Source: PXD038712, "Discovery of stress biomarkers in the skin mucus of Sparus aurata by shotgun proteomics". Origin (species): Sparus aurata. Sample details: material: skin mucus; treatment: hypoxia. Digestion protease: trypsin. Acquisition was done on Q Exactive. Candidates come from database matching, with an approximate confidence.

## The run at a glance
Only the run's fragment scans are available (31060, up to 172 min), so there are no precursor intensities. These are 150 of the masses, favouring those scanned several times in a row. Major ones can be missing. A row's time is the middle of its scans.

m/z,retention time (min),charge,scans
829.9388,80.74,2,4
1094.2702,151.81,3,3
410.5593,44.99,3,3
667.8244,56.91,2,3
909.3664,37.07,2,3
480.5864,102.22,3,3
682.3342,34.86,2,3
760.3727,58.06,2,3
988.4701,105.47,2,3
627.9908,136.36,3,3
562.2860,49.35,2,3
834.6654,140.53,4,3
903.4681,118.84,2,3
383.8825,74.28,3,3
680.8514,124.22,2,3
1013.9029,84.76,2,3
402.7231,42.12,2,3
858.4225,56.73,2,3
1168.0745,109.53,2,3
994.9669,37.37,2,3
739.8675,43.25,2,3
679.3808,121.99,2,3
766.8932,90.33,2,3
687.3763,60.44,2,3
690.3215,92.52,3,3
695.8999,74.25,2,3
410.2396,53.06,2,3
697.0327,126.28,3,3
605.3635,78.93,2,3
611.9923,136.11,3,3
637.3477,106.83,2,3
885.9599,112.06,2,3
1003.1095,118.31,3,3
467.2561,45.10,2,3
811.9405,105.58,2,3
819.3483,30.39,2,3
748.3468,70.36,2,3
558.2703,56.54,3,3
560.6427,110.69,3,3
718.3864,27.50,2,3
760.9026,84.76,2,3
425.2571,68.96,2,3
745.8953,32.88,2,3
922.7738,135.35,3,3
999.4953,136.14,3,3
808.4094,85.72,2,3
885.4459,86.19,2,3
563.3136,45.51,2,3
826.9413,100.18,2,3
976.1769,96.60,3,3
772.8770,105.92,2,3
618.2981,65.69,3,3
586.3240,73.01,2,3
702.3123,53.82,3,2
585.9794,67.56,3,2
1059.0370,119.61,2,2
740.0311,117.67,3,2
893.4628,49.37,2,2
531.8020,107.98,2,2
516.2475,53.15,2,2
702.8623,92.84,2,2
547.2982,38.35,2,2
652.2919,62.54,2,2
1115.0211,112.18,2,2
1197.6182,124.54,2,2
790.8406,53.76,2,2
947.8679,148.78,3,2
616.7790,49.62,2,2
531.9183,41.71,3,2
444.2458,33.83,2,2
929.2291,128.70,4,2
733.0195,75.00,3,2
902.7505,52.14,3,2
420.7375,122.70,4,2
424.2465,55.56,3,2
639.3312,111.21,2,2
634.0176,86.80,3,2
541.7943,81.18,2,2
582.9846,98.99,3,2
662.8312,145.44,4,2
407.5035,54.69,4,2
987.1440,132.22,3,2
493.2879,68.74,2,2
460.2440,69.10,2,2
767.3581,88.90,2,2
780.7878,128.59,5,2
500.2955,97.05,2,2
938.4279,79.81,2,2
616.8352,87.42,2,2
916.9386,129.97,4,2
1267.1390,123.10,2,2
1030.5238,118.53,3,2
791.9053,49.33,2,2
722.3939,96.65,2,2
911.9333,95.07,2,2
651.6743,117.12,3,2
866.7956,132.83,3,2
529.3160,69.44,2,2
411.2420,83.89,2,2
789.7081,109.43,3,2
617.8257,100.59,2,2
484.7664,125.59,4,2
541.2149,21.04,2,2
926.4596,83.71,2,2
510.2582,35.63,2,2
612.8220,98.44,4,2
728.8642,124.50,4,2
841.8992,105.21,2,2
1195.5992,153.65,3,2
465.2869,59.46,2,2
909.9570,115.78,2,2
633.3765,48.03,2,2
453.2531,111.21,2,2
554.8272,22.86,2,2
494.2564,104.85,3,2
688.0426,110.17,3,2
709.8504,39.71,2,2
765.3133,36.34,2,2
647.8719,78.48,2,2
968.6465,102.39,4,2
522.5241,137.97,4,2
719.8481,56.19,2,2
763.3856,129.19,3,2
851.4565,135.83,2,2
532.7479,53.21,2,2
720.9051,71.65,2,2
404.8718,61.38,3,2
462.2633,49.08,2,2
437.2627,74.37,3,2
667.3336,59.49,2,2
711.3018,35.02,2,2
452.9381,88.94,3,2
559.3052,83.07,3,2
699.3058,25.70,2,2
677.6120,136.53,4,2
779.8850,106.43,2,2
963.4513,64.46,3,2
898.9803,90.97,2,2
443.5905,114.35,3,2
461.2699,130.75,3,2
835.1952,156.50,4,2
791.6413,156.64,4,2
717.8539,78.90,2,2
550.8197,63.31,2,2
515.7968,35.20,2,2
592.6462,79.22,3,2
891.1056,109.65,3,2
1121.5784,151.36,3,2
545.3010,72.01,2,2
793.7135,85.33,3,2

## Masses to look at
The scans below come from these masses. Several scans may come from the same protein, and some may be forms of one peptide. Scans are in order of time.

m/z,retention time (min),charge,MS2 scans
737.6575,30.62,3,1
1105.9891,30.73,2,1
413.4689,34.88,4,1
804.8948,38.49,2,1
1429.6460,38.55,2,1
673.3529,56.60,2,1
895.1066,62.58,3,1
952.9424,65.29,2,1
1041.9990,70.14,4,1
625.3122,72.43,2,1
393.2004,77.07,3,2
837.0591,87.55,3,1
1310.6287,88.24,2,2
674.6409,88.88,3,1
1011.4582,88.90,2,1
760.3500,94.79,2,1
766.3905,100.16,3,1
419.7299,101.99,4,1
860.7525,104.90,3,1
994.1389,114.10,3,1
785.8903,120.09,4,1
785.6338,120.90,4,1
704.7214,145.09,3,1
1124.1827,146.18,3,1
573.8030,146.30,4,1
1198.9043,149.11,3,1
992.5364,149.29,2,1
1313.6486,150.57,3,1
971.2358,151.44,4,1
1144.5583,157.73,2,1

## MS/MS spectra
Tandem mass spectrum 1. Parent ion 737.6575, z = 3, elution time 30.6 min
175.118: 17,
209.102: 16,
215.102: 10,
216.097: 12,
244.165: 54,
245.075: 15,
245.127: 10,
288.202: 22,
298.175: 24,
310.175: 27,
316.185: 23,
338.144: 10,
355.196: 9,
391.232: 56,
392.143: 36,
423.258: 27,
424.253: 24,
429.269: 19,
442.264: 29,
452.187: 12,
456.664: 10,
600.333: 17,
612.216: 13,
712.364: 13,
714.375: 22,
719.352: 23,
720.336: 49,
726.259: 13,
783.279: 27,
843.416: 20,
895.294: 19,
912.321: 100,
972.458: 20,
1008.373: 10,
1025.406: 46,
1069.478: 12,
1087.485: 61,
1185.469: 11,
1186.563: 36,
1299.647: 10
Sequence: HAENC[Carbamidomethyl]NGEIVDEENGTPTPK
Estimated confidence: 0.99
Competing matches: nothing close
Protein: Transcriptional repressor CTCF (CTCF, A0A671YNQ7)
Annotated peaks: 912.321 b8, 1087.485 y10, 244.165 y2, 1025.406 b9, 1186.563 y11, 392.143 b7²⁺, 442.264 y4, 783.279 b7, 424.253 y4-H2O, 714.375 y7, 843.416 y8, 972.458 y9, 895.294 b8-NH3, 600.333 y6, 209.102 b2, 245.075 internal DE, 726.259 b6, 612.216 b5, 452.187 b4, 1069.478 y10-H2O, 456.664 b8²⁺, 1008.373 b9-NH3, 1299.647 y12, 215.102 internal VD, 338.144 b3

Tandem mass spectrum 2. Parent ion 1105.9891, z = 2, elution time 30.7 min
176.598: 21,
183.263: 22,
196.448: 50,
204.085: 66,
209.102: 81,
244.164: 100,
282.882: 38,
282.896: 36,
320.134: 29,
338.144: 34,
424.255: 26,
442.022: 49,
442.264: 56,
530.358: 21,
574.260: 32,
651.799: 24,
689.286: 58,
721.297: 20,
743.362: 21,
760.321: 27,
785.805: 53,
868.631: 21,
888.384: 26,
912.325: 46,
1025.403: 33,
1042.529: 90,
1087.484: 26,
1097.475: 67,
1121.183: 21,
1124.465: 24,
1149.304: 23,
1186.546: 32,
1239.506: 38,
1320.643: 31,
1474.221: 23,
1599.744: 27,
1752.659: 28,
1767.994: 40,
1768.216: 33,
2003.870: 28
The same neutral mass as scan 1, in a different charge state and at about the same time. Recurring here: scan 1's b2, b3, b8, b9, y2, y4, y10 and y11.
Sequence: HAENC[Carbamidomethyl]NGEIVDEENGTPTPK
Estimated confidence: 0.99
Competing matches: nothing close
Protein: Transcriptional repressor CTCF (CTCF, A0A671YNQ7)
Annotated peaks: 244.164 y2, 209.102 b2, 1097.475 prec-NH3²⁺, 442.264 y4, 912.325 b8, 1239.506 b11, 338.144 b3, 1025.403 b9, 1186.546 y11, 320.134 b3-H2O, 1752.659 b16-NH3, 1599.744 y15, 424.255 y4-H2O, 1087.484 y10, 1124.465 b10, 743.362 y14²⁺

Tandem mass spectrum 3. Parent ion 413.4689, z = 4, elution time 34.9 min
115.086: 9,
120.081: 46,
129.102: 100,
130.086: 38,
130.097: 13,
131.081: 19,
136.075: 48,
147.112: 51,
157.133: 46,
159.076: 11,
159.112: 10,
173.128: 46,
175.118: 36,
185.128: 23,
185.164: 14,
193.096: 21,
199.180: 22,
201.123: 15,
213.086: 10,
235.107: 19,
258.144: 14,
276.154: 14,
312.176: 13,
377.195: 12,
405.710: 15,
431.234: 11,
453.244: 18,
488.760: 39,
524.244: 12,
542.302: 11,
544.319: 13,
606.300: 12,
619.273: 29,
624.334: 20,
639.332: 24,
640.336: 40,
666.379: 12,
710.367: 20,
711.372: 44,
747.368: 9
Sequence: IEHGSPAVIKPDMEK
Estimated confidence: 0.90
Competing matches: nothing close
Protein: non-specific serine/threonine protein kinase (SLK, A0A671WEK7)
Annotated peaks: 129.102 y1-H2O, 147.112 y1, 130.086 y1-NH3, 619.273 y5, 258.144 y2-H2O, 276.154 y2, 524.244 b5, 747.368 y6

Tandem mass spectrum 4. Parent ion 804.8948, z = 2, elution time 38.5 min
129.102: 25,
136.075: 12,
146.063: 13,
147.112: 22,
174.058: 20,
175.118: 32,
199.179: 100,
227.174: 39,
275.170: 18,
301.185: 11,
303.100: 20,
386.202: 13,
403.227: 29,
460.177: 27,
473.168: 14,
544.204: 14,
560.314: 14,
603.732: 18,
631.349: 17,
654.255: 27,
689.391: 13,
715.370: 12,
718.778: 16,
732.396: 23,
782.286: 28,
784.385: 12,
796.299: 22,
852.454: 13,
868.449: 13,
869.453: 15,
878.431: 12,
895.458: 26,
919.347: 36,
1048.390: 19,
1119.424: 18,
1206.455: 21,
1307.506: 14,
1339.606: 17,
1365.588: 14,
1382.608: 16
Sequence: LIEDNEYTAREGAK
Estimated confidence: 0.50
Competing matches: IIEDNEYTAREGAK (confidence 0.50)
These differ only by I and L, which have the same mass.
Protein: Tyrosine-protein kinase (yes1, A0A671V5B3) (or a close relative)
Annotated peaks for the leading candidate: 199.179 a2, 227.174 b2, 895.458 y8, 129.102 y1-H2O, 732.396 y7, 147.112 y1, 275.170 y3, 631.349 y6, 1382.608 y12, 1365.588 y12-NH3, 560.314 y5, 386.202 y4-H2O, 878.431 y8-NH3, 136.075 immonium Y, 715.370 y7-NH3

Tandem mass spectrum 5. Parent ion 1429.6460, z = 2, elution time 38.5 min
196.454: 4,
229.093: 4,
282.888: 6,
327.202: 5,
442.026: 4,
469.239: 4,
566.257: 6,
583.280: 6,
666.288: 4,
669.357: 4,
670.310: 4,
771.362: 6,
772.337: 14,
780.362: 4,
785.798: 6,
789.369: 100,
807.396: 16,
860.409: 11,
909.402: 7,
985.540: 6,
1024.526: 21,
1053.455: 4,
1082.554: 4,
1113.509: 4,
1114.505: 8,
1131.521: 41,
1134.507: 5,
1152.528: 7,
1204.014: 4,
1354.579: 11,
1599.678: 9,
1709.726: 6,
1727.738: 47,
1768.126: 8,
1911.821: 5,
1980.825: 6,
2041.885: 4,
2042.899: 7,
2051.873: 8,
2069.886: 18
Sequence: AQTSPASHEGSVSDSSAQPSSAPGSINNST
Estimated confidence: 0.90
Competing matches: nothing close
Protein: [tau protein] kinase (GSK3A, A0A671W930)
Annotated peaks: 789.369 y8, 1727.738 b18, 1131.521 y12, 2069.886 b22, 772.337 y8-NH3, 1354.579 b14, 860.409 y9, 1599.678 b17, 1114.505 y12-NH3, 2051.873 b22-H2O, 909.402 b9, 1152.528 b12, 2042.899 a22 13C, 583.280 internal PGSINN, 1709.726 b18-H2O, 771.362 y8-H2O, 1134.507 b12-H2O, 1911.821 b20, 2041.885 a22, 780.362 b8, 1053.455 b11, 229.093 internal NN, 1113.509 y12-H2O, 469.239 internal PGSIN

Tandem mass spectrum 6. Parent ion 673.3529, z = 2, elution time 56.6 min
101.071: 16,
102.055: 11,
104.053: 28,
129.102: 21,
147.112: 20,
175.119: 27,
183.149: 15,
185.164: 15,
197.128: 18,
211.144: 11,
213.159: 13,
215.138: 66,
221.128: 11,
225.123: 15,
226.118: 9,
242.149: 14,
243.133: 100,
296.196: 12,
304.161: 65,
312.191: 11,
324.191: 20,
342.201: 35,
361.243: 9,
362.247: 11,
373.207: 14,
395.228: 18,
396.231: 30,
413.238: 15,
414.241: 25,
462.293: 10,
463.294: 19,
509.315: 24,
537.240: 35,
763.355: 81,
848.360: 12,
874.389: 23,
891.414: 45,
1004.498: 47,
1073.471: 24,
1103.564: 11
Sequence: ELVLQGSTVDER
Estimated confidence: 0.99
Competing matches: nothing close
Protein: Leucine rich repeat containing 47 (LRRC47, A0A671U3E4)
Annotated peaks: 243.133 b2, 763.355 y7, 215.138 a2, 304.161 y2, 1004.498 y9, 891.414 y8, 342.201 b3, 175.119 y1, 874.389 y8-NH3, 324.191 b3-H2O, 101.071 immonium Q, 225.123 b2-H2O, 185.164 internal LV-CO, 242.149 internal LQ, 213.159 internal LV, 1103.564 y10, 102.055 a1

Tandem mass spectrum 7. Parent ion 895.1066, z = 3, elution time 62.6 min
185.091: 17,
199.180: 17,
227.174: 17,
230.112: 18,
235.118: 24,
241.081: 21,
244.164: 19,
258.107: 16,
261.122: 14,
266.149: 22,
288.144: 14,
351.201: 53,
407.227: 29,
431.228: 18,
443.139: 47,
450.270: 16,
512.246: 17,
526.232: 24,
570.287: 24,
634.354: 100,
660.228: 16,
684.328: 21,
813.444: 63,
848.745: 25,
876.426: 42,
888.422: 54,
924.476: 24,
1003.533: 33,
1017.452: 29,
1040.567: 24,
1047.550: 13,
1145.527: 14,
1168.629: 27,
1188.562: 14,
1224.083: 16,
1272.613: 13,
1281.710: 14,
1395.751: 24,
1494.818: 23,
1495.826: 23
Sequence: QESDMSPSNNVVNIQVQPTENKPK
Estimated confidence: 0.90
Competing matches: nothing close
Protein: small monomeric GTPase (RAB11A, A0A671XA24)
Annotated peaks: 813.444 y7, 443.139 b4-NH3, 1003.533 y18²⁺, 407.227 y7²⁺, 1168.629 y10, 1395.751 y12, 924.476 y8-NH3, 1040.567 y9, 570.287 internal PTENK, 1495.826 y13 13C, 1494.818 y13, 241.081 b2-NH3, 244.164 y2, 230.112 a2, 512.246 internal PSNNV, 258.107 b2, 660.228 b6-H2O, 1281.710 y11

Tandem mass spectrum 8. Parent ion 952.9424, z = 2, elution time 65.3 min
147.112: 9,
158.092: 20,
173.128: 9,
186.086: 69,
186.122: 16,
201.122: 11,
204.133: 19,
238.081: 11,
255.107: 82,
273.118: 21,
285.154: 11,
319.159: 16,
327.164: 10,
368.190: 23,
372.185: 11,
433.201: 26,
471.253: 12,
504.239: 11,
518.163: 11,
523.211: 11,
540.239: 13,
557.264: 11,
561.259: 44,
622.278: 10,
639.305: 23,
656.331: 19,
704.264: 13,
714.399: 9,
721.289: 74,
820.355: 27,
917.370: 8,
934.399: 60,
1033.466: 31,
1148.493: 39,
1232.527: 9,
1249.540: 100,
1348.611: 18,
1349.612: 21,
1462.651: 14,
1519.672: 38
Sequence: NASLGNVTDVNVC[Carbamidomethyl]GANDGK
Estimated confidence: 0.99
Competing matches: nothing close
Protein: Uncharacterized protein (A0A671VDG2)
Annotated peaks: 1249.540 y12, 255.107 b3-H2O, 721.289 y7, 186.086 b2, 934.399 y9, 561.259 y6, 1148.493 y11, 1519.672 y15, 1033.466 y10, 820.355 y8, 433.201 y4, 639.305 b7-NH3, 368.190 b4-H2O, 273.118 b3, 1349.612 y13 13C, 158.092 a2, 204.133 y2, 656.331 b7, 1348.611 y13, 186.122 y2-H2O, 319.159 y3, 1462.651 y14, 540.239 b6-NH3, 704.264 y7-NH3, 372.185 internal SLGN, 201.122 internal SL, 285.154 internal LGN, 504.239 y5, 557.264 b6, 173.128 internal SL-CO, 147.112 y1, 917.370 y9-NH3

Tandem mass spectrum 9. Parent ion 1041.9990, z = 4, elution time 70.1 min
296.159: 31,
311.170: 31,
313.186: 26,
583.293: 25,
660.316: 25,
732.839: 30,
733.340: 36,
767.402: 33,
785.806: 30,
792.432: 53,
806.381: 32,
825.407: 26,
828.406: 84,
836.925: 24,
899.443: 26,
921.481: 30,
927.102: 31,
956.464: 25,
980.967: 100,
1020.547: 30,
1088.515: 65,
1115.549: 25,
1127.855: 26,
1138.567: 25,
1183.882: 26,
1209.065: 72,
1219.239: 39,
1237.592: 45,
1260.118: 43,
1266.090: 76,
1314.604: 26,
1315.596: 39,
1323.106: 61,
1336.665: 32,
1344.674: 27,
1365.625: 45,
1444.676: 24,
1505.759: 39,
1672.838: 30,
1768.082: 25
Sequence: no peptide assigned

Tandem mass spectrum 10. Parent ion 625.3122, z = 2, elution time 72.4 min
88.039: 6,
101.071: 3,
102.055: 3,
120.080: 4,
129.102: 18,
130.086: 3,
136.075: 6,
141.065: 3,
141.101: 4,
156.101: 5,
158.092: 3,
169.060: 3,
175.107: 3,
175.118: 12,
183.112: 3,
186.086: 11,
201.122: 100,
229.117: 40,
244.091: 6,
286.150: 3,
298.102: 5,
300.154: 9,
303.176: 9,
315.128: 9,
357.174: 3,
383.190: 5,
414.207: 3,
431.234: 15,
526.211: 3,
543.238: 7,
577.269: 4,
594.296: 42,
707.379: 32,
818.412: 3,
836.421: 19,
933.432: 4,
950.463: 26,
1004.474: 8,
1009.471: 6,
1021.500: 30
Sequence: AASPSYIQEQR
Estimated confidence: 0.80
Competing matches: nothing close
Protein: Protein KRI1 homolog (KRI1, A0A671YPA7), if the peptide is right
Annotated peaks: 836.421 y6, 175.118 y1, 303.176 y2, 136.075 immonium Y, 577.269 b6, 286.150 y2-NH3, 158.092 y1-NH3, 818.412 b8, 414.207 b5, 101.071 immonium Q, 102.055 immonium E

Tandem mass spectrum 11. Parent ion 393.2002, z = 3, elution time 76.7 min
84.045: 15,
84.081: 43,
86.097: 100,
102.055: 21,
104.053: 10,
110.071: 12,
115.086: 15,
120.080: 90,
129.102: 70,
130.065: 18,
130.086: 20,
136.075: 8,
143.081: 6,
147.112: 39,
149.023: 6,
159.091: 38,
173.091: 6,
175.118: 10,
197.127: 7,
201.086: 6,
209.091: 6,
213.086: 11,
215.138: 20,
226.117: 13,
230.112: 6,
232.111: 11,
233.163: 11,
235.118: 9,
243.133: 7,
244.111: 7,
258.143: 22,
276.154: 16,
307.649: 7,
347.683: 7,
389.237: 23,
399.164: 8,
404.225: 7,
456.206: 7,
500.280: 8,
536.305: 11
Sequence: DKPDWFLEK
Estimated confidence: 0.99
Competing matches: nothing close
Protein: Glutathione S-transferase omega (GSTO1, A0A671WJM6)
Annotated peaks: 86.097 immonium L/I, 120.080 immonium F, 129.102 y1-H2O, 84.081 immonium K-NH3, 147.112 y1, 159.091 immonium W, 389.237 y3, 258.143 y2-H2O, 102.055 immonium E, 130.086 y1-NH3, 215.138 internal LE-CO, 276.154 y2, 84.045 immonium E-H2O, 226.117 b2-H2O, 536.305 y4, 213.086 internal PD, 399.164 internal PDW, 456.206 b4, 243.133 internal LE

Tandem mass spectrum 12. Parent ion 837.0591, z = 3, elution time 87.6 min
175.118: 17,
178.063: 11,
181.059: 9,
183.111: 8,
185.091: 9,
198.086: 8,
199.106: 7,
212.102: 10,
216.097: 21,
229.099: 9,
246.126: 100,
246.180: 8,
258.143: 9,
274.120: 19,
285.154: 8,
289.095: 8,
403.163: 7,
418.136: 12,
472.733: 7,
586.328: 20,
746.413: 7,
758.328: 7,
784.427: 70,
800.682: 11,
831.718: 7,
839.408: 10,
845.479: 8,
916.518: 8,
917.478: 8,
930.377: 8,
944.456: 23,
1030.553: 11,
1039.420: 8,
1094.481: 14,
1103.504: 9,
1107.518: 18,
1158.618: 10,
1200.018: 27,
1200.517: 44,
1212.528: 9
Sequence: C[Carbamidomethyl]QEMGAHLAILSNKEEHDAVEK
Estimated confidence: 0.60
Competing matches: nothing close
Protein: C-type lectin domain containing 1 (cldc1, A0A671YLQ2), if the peptide is right
Annotated peaks: 1094.481 b10-NH3, 418.136 b3, 258.143 y2-H2O, 289.095 b2

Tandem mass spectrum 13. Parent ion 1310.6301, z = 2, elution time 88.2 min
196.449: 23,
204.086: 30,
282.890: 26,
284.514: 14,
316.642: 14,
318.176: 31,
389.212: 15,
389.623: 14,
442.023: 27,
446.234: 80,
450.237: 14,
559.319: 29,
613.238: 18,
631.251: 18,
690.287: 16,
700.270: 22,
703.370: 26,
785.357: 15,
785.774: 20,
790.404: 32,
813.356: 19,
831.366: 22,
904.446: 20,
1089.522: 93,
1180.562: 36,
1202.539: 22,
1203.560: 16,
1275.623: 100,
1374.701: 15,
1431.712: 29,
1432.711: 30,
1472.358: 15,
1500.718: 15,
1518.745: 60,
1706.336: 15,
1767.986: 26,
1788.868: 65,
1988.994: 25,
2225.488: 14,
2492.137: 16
Sequence: GGLGDC[Carbamidomethyl]ASIGNVSGVSVGQNSGSIGAGNK via the M+1 peak
Estimated confidence: 0.99
Competing matches: nothing close
Protein: Uncharacterized protein (A0A671VDG2)
Annotated peaks: 1275.623 y14, 1089.522 y12, 446.234 y5, 1788.868 y20, 1518.745 y17, 790.404 y9, 318.176 y3, 1432.711 y16 13C, 559.319 y6, 1431.712 y16, 703.370 y8, 1988.994 y22, 700.270 b8-H2O, 831.366 b9, 904.446 y10, 813.356 b9-H2O, 613.238 b7-H2O, 631.251 b7, 1374.701 y15, 389.212 y4

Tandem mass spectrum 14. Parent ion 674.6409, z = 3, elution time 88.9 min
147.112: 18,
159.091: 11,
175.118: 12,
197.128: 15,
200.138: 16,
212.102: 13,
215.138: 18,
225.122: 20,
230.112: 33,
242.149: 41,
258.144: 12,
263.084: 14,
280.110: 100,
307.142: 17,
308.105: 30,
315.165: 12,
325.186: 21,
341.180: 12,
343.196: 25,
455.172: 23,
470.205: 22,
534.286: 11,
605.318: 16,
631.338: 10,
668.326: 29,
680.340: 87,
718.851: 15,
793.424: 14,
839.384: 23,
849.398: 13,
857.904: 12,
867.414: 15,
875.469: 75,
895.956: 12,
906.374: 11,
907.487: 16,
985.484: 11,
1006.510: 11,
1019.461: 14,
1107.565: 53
Sequence: C[Carbamidomethyl]FFMTPDKQDFATSAQK
Estimated confidence: 0.99
Competing matches: nothing close
Protein: C-type lectin domain containing 1 (cldc1, A0A671YLQ2)
Annotated peaks: 280.110 a2, 308.105 b2, 668.326 y12²⁺, 455.172 b3, 147.112 y1, 605.318 y6, 718.851 y13²⁺, 867.414 y8, 849.398 y8-H2O, 857.904 y15²⁺, 341.180 internal PDK, 258.144 y2-NH3, 534.286 y5

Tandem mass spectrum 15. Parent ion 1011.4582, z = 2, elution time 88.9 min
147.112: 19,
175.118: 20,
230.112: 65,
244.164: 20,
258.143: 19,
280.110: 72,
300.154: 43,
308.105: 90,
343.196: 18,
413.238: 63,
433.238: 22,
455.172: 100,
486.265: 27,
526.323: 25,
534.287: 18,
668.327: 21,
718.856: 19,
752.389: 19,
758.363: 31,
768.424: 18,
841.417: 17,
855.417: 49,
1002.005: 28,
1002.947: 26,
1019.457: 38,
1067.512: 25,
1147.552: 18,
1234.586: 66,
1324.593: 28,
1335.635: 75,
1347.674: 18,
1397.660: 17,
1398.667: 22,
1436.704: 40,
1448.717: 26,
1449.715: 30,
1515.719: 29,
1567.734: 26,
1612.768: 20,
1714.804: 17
The same neutral mass as scan 14, in a different charge state and at about the same time. Shared peaks include that scan's b2, b3, y1, y5, y12²⁺ and y13²⁺.
Sequence: C[Carbamidomethyl]FFMTPDKQDFATSAQK
Estimated confidence: 0.99
Competing matches: nothing close
Protein: C-type lectin domain containing 1 (cldc1, A0A671YLQ2)
Annotated peaks: 455.172 b3, 308.105 b2, 280.110 a2, 1436.704 y13, 1002.947 prec-NH3²⁺, 1567.734 y14, 433.238 y4, 668.327 y12²⁺, 258.143 y2-NH3, 752.389 y7, 147.112 y1, 718.856 y13²⁺, 534.287 y5, 1714.804 y15

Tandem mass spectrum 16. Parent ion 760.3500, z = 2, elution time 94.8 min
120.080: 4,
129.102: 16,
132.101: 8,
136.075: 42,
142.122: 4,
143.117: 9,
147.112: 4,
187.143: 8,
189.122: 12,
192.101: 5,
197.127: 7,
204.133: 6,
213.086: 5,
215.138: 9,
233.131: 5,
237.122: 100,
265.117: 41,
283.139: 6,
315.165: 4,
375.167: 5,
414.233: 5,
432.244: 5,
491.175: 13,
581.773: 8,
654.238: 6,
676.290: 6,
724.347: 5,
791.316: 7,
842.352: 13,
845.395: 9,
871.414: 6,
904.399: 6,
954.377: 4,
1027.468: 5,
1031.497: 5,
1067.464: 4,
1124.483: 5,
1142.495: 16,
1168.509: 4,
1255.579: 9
Sequence: TYIN[Deamidated]GKPDYDYGL
Estimated confidence: 0.99
Competing matches: nothing close
Protein: Glutathione S-transferase omega (GSTO1, A0A671WJM6)
Annotated peaks: 237.122 a2, 136.075 immonium Y, 265.117 b2, 1142.495 y10, 491.175 internal PDYD, 842.352 y7, 189.122 y2, 1255.579 y11, 132.101 y1, 654.238 internal PDYDY, 1027.468 y9, 414.233 internal IN[Deamidated]GK, 213.086 internal PD, 1124.483 y10-H2O, 1168.509 b10

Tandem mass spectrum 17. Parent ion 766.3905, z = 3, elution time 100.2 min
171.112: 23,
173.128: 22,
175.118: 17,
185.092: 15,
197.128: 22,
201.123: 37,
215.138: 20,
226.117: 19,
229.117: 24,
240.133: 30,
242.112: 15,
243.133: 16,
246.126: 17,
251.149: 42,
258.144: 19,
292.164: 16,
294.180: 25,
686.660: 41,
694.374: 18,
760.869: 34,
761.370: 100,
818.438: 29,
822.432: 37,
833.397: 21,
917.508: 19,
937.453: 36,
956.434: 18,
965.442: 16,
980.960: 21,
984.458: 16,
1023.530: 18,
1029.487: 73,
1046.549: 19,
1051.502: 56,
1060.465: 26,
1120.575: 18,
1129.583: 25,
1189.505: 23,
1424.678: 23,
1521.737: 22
Sequence: KYPITTNVETVNDGAESALFK
Estimated confidence: 0.90
Competing matches: nothing close
Protein: Advillin (AVIL, A0A671YD41)
Annotated peaks: 1051.502 y10, 822.432 y8, 937.453 y9, 818.438 b7, 1129.583 b10-H2O, 294.180 y2, 917.508 b8, 1046.549 b9, 694.374 y6, 292.164 b2

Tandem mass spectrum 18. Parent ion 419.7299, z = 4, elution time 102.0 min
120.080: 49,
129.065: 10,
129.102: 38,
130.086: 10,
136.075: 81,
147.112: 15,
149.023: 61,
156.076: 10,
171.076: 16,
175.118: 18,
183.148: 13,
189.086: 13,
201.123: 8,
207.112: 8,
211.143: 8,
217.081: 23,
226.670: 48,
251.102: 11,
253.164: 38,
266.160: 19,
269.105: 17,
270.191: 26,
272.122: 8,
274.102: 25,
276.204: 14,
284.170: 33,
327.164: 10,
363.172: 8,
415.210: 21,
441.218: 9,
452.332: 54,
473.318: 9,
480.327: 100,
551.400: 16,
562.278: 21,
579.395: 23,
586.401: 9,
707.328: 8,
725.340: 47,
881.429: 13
Sequence: LRPLVTDGVYFMHK
Estimated confidence: 0.99
Competing matches: nothing close
Protein: Adenylosuccinate synthetase (adssl, A0A671TQW3)
Annotated peaks: 480.327 b4, 136.075 immonium Y, 452.332 a4, 120.080 immonium F, 725.340 y5, 253.164 b2-NH3, 129.102 y1-H2O, 284.170 y2, 270.191 b2, 274.102 internal TDG, 217.081 internal TD, 579.395 b5, 562.278 y4, 415.210 y3, 266.160 y2-H2O, 175.118 b3-H2O²⁺, 269.105 internal MH, 551.400 a5, 147.112 y1, 881.429 y7, 183.148 internal PL-CO, 189.086 internal TD-CO, 130.086 y1-NH3, 441.218 y7²⁺, 201.123 internal VT, 363.172 y5²⁺, 211.143 internal PL, 272.122 internal DGV

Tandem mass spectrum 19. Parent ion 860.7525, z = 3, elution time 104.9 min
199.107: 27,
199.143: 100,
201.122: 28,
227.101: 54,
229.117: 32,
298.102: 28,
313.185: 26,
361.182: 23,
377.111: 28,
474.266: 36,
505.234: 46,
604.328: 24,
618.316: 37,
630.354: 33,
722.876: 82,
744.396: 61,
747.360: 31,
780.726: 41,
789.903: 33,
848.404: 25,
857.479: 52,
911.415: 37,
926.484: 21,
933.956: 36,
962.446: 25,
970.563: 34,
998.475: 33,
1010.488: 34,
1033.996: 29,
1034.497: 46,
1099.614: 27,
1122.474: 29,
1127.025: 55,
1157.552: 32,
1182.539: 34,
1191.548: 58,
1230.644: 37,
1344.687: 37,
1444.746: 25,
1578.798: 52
Sequence: VVEGEAESNSPHNMEILNGVLGER
Estimated confidence: 0.99
Competing matches: nothing close
Protein: Advillin (AVIL, A0A671YD41)
Annotated peaks: 199.143 b2, 744.396 y7, 1191.548 y22²⁺, 1127.025 y21²⁺, 857.479 y8, 1578.798 y14, 1034.497 y19²⁺ 13C, 1344.687 y12, 1230.644 y11, 933.956 y17²⁺, 474.266 y4, 970.563 y9, 1182.539 y22-H2O²⁺, 789.903 y14²⁺, 998.475 y18²⁺, 630.354 y6, 229.117 internal VE, 1033.996 y19²⁺, 201.122 internal VE-CO, 1099.614 y10, 361.182 y3

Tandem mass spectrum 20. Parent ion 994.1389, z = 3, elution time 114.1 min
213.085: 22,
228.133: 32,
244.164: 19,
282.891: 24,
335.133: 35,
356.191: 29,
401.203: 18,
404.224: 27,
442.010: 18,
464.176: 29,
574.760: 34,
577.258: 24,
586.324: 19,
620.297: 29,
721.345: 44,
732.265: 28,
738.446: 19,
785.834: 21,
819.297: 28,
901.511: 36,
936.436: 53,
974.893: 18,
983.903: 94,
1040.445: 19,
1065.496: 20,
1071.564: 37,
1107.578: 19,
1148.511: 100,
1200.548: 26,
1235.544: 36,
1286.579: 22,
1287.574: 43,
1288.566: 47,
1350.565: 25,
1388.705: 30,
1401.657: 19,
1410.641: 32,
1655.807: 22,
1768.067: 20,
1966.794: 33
Sequence: VQQVLGLYIPSSSEEDSPDSQTSETQR
Estimated confidence: 0.90
Competing matches: nothing close
Protein: TBC1 domain family member 15 (TBC1D17, A0A671XIJ7)
Annotated peaks: 1148.511 y10, 983.903 y18²⁺, 936.436 y8, 721.345 y6, 1235.544 y11, 901.511 b8, 574.760 y10²⁺, 1966.794 y18, 228.133 b2, 620.297 y5, 356.191 b3, 404.224 y3, 1350.565 y12, 213.085 internal PD, 738.446 b7, 1040.445 y19²⁺, 974.893 y18-H2O²⁺

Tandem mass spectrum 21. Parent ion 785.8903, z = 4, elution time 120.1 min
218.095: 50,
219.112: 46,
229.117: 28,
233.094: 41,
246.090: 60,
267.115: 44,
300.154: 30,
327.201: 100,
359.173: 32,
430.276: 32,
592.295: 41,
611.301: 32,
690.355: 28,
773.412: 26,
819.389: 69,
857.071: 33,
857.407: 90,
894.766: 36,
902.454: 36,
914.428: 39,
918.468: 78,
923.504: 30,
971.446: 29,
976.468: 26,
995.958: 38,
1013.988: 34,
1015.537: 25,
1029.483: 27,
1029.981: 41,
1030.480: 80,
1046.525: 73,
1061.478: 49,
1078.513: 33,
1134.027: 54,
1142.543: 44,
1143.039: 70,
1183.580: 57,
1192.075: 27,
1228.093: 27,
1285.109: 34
Sequence: LVNMLDAVQENQNKMEVHQVEMEGVVR via the M+1 peak
Estimated confidence: 0.99
Competing matches: nothing close
Protein: Caveolae associated protein 2b (A0A671YW72)
Annotated peaks: 327.201 b3, 857.407 y22³⁺ 13C, 918.468 y8, 1046.525 y9, 1143.039 y19²⁺ 13C, 246.090 internal NM, 1183.580 y10, 1134.027 y19-NH3²⁺, 218.095 internal NM-CO, 1142.543 y19²⁺, 592.295 y10²⁺, 894.766 y23³⁺, 1013.988 y17²⁺, 1285.109 y22²⁺, 857.071 y22³⁺, 1078.513 y18²⁺, 359.173 internal NML, 430.276 y4, 300.154 internal LDA, 229.117 internal LD, 690.355 y6, 1192.075 y20²⁺, 976.468 y25³⁺

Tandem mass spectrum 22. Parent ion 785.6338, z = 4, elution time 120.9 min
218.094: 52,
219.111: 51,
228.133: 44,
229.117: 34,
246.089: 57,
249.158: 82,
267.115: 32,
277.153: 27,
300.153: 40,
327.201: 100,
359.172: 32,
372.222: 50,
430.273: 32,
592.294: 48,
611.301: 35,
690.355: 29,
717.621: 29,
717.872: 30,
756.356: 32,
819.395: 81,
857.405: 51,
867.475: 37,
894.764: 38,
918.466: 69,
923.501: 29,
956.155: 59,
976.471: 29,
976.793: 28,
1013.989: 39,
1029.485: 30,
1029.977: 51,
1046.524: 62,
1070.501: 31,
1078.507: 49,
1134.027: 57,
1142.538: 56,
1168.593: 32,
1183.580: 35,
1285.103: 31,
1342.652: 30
Sequence: LVNMLDAVQENQNKMEVHQVEMEGVVR
Estimated confidence: 0.90
Competing matches: nothing close
Protein: Caveolae associated protein 2b (A0A671YW72)
Annotated peaks: 327.201 b3, 819.395 y7, 918.466 y8, 1046.524 y9, 246.089 internal NM, 1134.027 y19-NH3²⁺, 1142.538 y19²⁺, 218.094 internal NM-CO, 1078.507 y18²⁺, 592.294 y10²⁺, 228.133 internal VQ, 300.153 internal LDA, 1013.989 y17²⁺, 894.764 y23³⁺, 1183.580 y10, 229.117 internal LD, 359.172 internal NML, 430.273 y4, 1285.103 y22²⁺, 690.355 y6

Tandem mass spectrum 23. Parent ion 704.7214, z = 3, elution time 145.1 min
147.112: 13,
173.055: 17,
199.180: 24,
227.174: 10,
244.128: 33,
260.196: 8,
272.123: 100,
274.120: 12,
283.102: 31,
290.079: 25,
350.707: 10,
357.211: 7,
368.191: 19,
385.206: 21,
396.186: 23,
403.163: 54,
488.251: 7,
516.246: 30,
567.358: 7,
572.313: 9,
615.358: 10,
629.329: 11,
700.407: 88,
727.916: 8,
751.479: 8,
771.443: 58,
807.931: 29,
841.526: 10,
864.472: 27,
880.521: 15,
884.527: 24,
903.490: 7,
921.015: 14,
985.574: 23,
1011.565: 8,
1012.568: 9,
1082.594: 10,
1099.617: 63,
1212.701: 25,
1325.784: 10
Sequence: DGVILC[Carbamidomethyl]ELINTLAPNSVRK
Estimated confidence: 0.99
Competing matches: nothing close
Protein: Calponin (cnn2, A0A671UK19)
Annotated peaks: 272.123 b3, 700.407 y6, 1099.617 y10, 771.443 y7, 403.163 internal LC[Carbamidomethyl]E, 244.128 a3, 516.246 internal ILC[Carbamidomethyl]E, 807.931 y14²⁺, 864.472 y15²⁺, 1212.701 y11, 290.079 internal C[Carbamidomethyl]E, 884.527 y8, 199.180 internal IL-CO, 985.574 y9, 385.206 b4, 173.055 b2, 921.015 y16²⁺, 147.112 y1, 274.120 internal LC[Carbamidomethyl], 227.174 internal IL, 1082.594 y10-NH3, 350.707 y6²⁺, 1325.784 y12, 727.916 y13²⁺, 357.211 a4

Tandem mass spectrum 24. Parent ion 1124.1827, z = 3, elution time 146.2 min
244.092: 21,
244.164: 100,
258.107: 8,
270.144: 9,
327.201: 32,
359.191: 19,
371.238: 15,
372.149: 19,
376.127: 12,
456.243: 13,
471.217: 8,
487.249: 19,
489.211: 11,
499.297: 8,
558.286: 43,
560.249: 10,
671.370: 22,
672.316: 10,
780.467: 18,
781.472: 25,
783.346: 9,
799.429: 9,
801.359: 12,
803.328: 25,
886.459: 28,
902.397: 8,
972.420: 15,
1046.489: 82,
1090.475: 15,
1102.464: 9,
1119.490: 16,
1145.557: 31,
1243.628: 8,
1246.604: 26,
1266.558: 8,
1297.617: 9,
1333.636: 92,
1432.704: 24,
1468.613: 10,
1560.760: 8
Sequence: NVIEDTENGFFSDVNEQVSTVC[Carbamidomethyl]SQLAQDPK
Estimated confidence: 0.99
Competing matches: nothing close
Protein: Palmitoyl-protein thioesterase 1 (PPT1, A0A671U3Z8)
Annotated peaks: 244.164 y2, 1333.636 y12, 1046.489 y9, 558.286 y5, 327.201 b3, 1145.557 y10, 886.459 y8, 1246.604 y11, 1432.704 y13, 671.370 y6, 244.092 internal EN, 372.149 internal NEQ, 359.191 y3, 487.249 y4, 1119.490 b10, 972.420 b9, 456.243 b4, 376.127 internal C[Carbamidomethyl]SQ, 801.359 b7, 489.211 internal C[Carbamidomethyl]SQL, 672.316 b6, 1468.613 b13, 799.429 y7, 1102.464 b10-NH3, 783.346 b7-H2O, 1560.760 y14, 258.107 internal EQ, 1266.558 b11, 471.217 internal VNEQ

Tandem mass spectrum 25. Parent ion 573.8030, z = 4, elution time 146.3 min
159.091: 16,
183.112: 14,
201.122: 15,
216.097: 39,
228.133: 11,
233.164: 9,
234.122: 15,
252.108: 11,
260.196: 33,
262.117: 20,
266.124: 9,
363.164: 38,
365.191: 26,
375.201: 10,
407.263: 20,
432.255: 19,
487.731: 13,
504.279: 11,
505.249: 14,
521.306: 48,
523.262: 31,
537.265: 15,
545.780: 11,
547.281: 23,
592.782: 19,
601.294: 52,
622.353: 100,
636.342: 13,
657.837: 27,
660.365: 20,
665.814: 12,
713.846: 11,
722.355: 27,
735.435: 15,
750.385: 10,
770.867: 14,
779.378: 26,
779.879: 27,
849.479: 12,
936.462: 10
Sequence: INHSALNWHQLENLTNFIK
Estimated confidence: 0.99
Competing matches: nothing close
Protein: Calponin (cnn2, A0A671UK19)
Annotated peaks: 622.353 y5, 601.294 b10²⁺, 521.306 y4, 216.097 internal TN, 363.164 internal TNF, 260.196 y2, 523.262 b5, 779.879 b13²⁺ 13C, 722.355 b12²⁺, 657.837 b11²⁺, 779.378 b13²⁺, 365.191 b3, 407.263 y3, 262.117 internal NF, 592.782 b10-NH3²⁺, 159.091 immonium W, 234.122 internal NF-CO, 735.435 y6, 537.265 b9²⁺, 770.867 b13-NH3²⁺, 505.249 b5-H2O, 636.342 b6, 849.479 y7, 713.846 b12-NH3²⁺, 504.279 y4-NH3, 252.108 internal NH, 228.133 b2, 936.462 b8, 375.201 internal NFI, 750.385 b7, 266.124 internal HQ

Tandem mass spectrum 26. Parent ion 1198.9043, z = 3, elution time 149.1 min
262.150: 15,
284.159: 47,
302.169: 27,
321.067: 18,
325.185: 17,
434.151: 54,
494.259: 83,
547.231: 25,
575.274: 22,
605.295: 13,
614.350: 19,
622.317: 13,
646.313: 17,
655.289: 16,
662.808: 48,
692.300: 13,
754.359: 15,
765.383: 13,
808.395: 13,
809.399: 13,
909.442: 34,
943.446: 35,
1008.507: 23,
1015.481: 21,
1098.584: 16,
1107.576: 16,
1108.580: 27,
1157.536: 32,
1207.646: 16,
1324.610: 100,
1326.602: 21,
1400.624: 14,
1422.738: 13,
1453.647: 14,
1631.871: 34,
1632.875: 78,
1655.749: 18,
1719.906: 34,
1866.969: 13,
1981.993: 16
Sequence: C[Carbamidomethyl]C[Carbamidomethyl]LLPWIPADLEEVSGVTTEPPDSYYENIAR
Estimated confidence: 0.90
Competing matches: nothing close
Protein: Tubulin tyrosine ligase-like family, member 12 (TTLL12, A0A671VTM9)
Annotated peaks: 1324.610 y11, 434.151 b3, 662.808 y11²⁺, 284.159 internal VTT-H2O, 943.446 b7, 302.169 internal VTT, 547.231 b4, 1015.481 y8, 1326.602 y24²⁺, 1655.749 y14, 321.067 b2, 655.289 internal PADLEE, 1453.647 y12, 765.383 y6

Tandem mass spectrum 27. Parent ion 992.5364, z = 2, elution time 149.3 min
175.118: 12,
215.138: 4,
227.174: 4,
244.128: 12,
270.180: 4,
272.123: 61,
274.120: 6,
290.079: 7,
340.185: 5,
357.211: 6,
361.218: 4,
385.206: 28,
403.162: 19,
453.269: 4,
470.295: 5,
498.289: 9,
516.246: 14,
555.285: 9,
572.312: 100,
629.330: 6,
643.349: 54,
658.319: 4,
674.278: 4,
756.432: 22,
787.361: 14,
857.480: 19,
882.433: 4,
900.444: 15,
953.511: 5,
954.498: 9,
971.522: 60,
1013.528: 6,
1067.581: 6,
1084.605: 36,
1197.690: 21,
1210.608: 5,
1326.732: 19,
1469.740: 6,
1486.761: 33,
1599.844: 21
Relative to scan 23, the neutral mass is about 128.08 Da lighter. The peaks in common include scan 23's b3 and b4. Moved by the same mass: scan 23's y6 to 572.312 (y5 here), y7 to 643.349 (y6 here), y8 to 756.432 (y7 here), y9 to 857.480 (y8 here), y10 to 971.522 (y9 here).
Sequence: DGVILC[Carbamidomethyl]ELINTLAPNSVR
Estimated confidence: 0.90
Competing matches: nothing close
Protein: Calponin (cnn2, A0A671UK19)
Annotated peaks: 572.312 y5, 272.123 b3, 971.522 y9, 643.349 y6, 1084.605 y10, 1486.761 y13, 385.206 b4, 756.432 y7, 1197.690 y11, 1599.844 y14, 403.162 internal LC[Carbamidomethyl]E, 857.480 y8, 1326.732 y12, 900.444 b8, 516.246 internal ILC[Carbamidomethyl]E, 787.361 b7, 175.118 y1, 244.128 a3, 555.285 y5-NH3, 498.289 b5, 954.498 y9-NH3, 290.079 internal C[Carbamidomethyl]E, 1067.581 y10-NH3, 1469.740 y13-NH3, 357.211 a4, 274.120 internal LC[Carbamidomethyl], 1013.528 b9, 470.295 a5, 953.511 y9-H2O, 1210.608 b11-H2O, 658.319 b6, 270.180 internal GVI, 215.138 internal TL, 361.218 y3, 227.174 internal IL, 882.433 b8-H2O

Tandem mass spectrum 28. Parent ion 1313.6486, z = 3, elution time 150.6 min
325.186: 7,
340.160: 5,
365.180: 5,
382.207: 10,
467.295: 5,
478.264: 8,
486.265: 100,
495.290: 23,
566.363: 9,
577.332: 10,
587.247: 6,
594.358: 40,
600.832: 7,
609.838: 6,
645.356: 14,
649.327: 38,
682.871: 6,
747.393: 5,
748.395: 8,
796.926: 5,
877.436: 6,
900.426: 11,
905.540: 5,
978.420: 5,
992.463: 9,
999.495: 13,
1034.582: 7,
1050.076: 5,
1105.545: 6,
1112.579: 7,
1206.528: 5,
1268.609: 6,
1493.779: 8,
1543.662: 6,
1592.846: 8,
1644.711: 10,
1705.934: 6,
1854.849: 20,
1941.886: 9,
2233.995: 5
Sequence: NPLGLVPTLETTAGEVIYESPITC[Carbamidomethyl]DYLDEVYPQNK
Estimated confidence: 0.99
Competing matches: nothing close
Protein: Glutathione S-transferase omega (GSTO1, A0A671WJM6)
Annotated peaks: 486.265 y4, 594.358 b6, 649.327 y5, 495.290 b5, 1854.849 y15, 1644.711 y13, 382.207 b4, 577.332 b6-NH3, 992.463 y8, 1941.886 y16, 566.363 a6, 478.264 b5-NH3, 1592.846 b16, 1493.779 b15, 748.395 y6, 325.186 b3, 1034.582 b10, 877.436 y7, 1543.662 y12, 1268.609 y10, 1105.545 y9, 1705.934 b17, 587.247 internal PITC[Carbamidomethyl]D, 2233.995 y18, 905.540 b9, 340.160 internal PQN, 467.295 a5, 365.180 b4-NH3

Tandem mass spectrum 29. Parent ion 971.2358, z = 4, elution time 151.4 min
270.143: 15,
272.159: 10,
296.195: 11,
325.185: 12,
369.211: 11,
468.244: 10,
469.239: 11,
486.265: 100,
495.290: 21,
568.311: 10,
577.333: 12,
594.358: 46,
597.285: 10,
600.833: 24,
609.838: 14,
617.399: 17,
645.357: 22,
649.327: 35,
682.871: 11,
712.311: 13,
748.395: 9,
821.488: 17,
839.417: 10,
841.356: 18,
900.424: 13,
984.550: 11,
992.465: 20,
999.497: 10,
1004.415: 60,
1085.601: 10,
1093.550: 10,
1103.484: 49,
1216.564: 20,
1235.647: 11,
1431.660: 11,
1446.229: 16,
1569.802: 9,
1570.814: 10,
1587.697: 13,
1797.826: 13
Compared with scan 28, the neutral mass is about 57.01 Da lighter. Recurring here: scan 28's b3, b5, b6, y4, y5, y6 and y8. Shifted by that mass: scan 28's y13 to 1587.697, y15 to 1797.826.
Sequence: NPLGLVPTLETTAGEVIYESPITCDYLDEVYPQNK
Estimated confidence: 0.90
Competing matches: nothing close
Protein: Glutathione S-transferase omega (GSTO1, A0A671WJM6)
Annotated peaks: 486.265 y4, 594.358 b6, 649.327 y5, 495.290 b5, 992.465 y8, 1587.697 y13, 1797.826 y15, 325.185 b3, 577.333 b6-NH3, 469.239 y4-NH3, 748.395 y6

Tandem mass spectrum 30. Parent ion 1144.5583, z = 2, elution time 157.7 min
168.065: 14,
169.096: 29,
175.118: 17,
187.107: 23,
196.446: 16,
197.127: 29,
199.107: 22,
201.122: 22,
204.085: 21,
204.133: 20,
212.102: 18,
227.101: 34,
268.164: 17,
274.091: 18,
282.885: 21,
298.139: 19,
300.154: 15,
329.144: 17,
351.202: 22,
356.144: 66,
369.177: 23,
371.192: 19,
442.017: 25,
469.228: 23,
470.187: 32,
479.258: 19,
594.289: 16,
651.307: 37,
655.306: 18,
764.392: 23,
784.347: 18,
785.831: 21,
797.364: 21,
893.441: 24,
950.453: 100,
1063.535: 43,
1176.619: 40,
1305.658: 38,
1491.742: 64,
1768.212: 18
Sequence: DVNPEEIWEIIGELGDGAFGK
Estimated confidence: 0.99
Competing matches: nothing close
Protein: non-specific serine/threonine protein kinase (SLK, A0A671WEK7)
Annotated peaks: 950.453 y10, 356.144 internal PEE, 1491.742 y14, 1063.535 y11, 1176.619 y12, 1305.658 y13, 651.307 y7, 227.101 internal PE, 470.187 internal NPEE, 187.107 a2, 764.392 y8, 469.228 internal PEEI, 199.107 internal PE-CO, 351.202 y3, 797.364 b7, 204.133 y2, 479.258 y5, 212.102 internal NP, 784.347 internal PEEIWE, 655.306 internal PEEIW, 329.144 b3, 594.289 y6, 300.154 internal IGE

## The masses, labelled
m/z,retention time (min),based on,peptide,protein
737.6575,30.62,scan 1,HAENC[Carbamidomethyl]NGEIVDEENGTPTPK,CTCF
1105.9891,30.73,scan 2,HAENC[Carbamidomethyl]NGEIVDEENGTPTPK,CTCF
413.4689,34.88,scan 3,IEHGSPAVIKPDMEK,SLK
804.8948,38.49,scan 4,LIEDNEYTAREGAK (I or L uncertain),yes1 (or a close relative)
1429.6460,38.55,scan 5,AQTSPASHEGSVSDSSAQPSSAPGSINNST,GSK3A
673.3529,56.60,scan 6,ELVLQGSTVDER,LRRC47
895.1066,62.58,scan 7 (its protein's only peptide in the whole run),QESDMSPSNNVVNIQVQPTENKPK,RAB11A (rests on one peptide)
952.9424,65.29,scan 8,NASLGNVTDVNVC[Carbamidomethyl]GANDGK,Uncharacterized protein (A0A671VDG2)
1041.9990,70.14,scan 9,unlabelled,-
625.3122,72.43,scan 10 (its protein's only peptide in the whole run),AASPSYIQEQR (uncertain),"KRI1, if the peptide is right (rests on one peptide)"
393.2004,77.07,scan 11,DKPDWFLEK,GSTO1
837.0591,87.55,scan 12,C[Carbamidomethyl]QEMGAHLAILSNKEEHDAVEK (uncertain),"cldc1, if the peptide is right"
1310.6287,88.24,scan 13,GGLGDC[Carbamidomethyl]ASIGNVSGVSVGQNSGSIGAGNK via the M+1 peak,Uncharacterized protein (A0A671VDG2)
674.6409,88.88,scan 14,C[Carbamidomethyl]FFMTPDKQDFATSAQK,cldc1
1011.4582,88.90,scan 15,C[Carbamidomethyl]FFMTPDKQDFATSAQK,cldc1
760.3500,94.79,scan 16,TYIN[Deamidated]GKPDYDYGL,GSTO1
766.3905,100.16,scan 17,KYPITTNVETVNDGAESALFK,AVIL
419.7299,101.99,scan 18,LRPLVTDGVYFMHK,adssl
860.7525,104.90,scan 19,VVEGEAESNSPHNMEILNGVLGER,AVIL
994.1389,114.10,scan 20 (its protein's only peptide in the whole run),VQQVLGLYIPSSSEEDSPDSQTSETQR,TBC1D17 (rests on one peptide)
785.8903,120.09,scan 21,LVNMLDAVQENQNKMEVHQVEMEGVVR via the M+1 peak,Caveolae associated protein 2b (A0A671YW72)
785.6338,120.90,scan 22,LVNMLDAVQENQNKMEVHQVEMEGVVR,Caveolae associated protein 2b (A0A671YW72)
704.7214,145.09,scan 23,DGVILC[Carbamidomethyl]ELINTLAPNSVRK,cnn2
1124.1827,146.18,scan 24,NVIEDTENGFFSDVNEQVSTVC[Carbamidomethyl]SQLAQDPK,PPT1
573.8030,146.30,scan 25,INHSALNWHQLENLTNFIK,cnn2
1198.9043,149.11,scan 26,C[Carbamidomethyl]C[Carbamidomethyl]LLPWIPADLEEVSGVTTEPPDSYYENIAR,TTLL12
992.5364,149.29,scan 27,DGVILC[Carbamidomethyl]ELINTLAPNSVR,cnn2
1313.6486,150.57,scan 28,NPLGLVPTLETTAGEVIYESPITC[Carbamidomethyl]DYLDEVYPQNK,GSTO1
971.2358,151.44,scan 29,NPLGLVPTLETTAGEVIYESPITCDYLDEVYPQNK,GSTO1
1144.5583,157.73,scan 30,DVNPEEIWEIIGELGDGAFGK,SLK

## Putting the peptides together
- Scans 3 and 30: 2 peptides of non-specific serine/threonine protein kinase (SLK, A0A671WEK7). These scans cover residues 27-47 and 698-712 of its 1204 residues.
- Scans 8 and 13: 2 peptides of Uncharacterized protein (A0A671VDG2). These scans cover residues 34-52 and 63-91 of its 95 residues.
- Scans 11, 16, 28 and 29: 3 peptides of Glutathione S-transferase omega (GSTO1, A0A671WJM6). These scans cover residues 56-99 and 227-239 of its 239 residues.
- Scans 17 and 19: 2 peptides of Advillin (AVIL, A0A671YD41). These scans cover residues 204-227 and 318-338 of its 822 residues.
- Scans 23, 25 and 27: 3 peptides of Calponin (cnn2, A0A671UK19). These scans cover residues 53-90 of its 316 residues.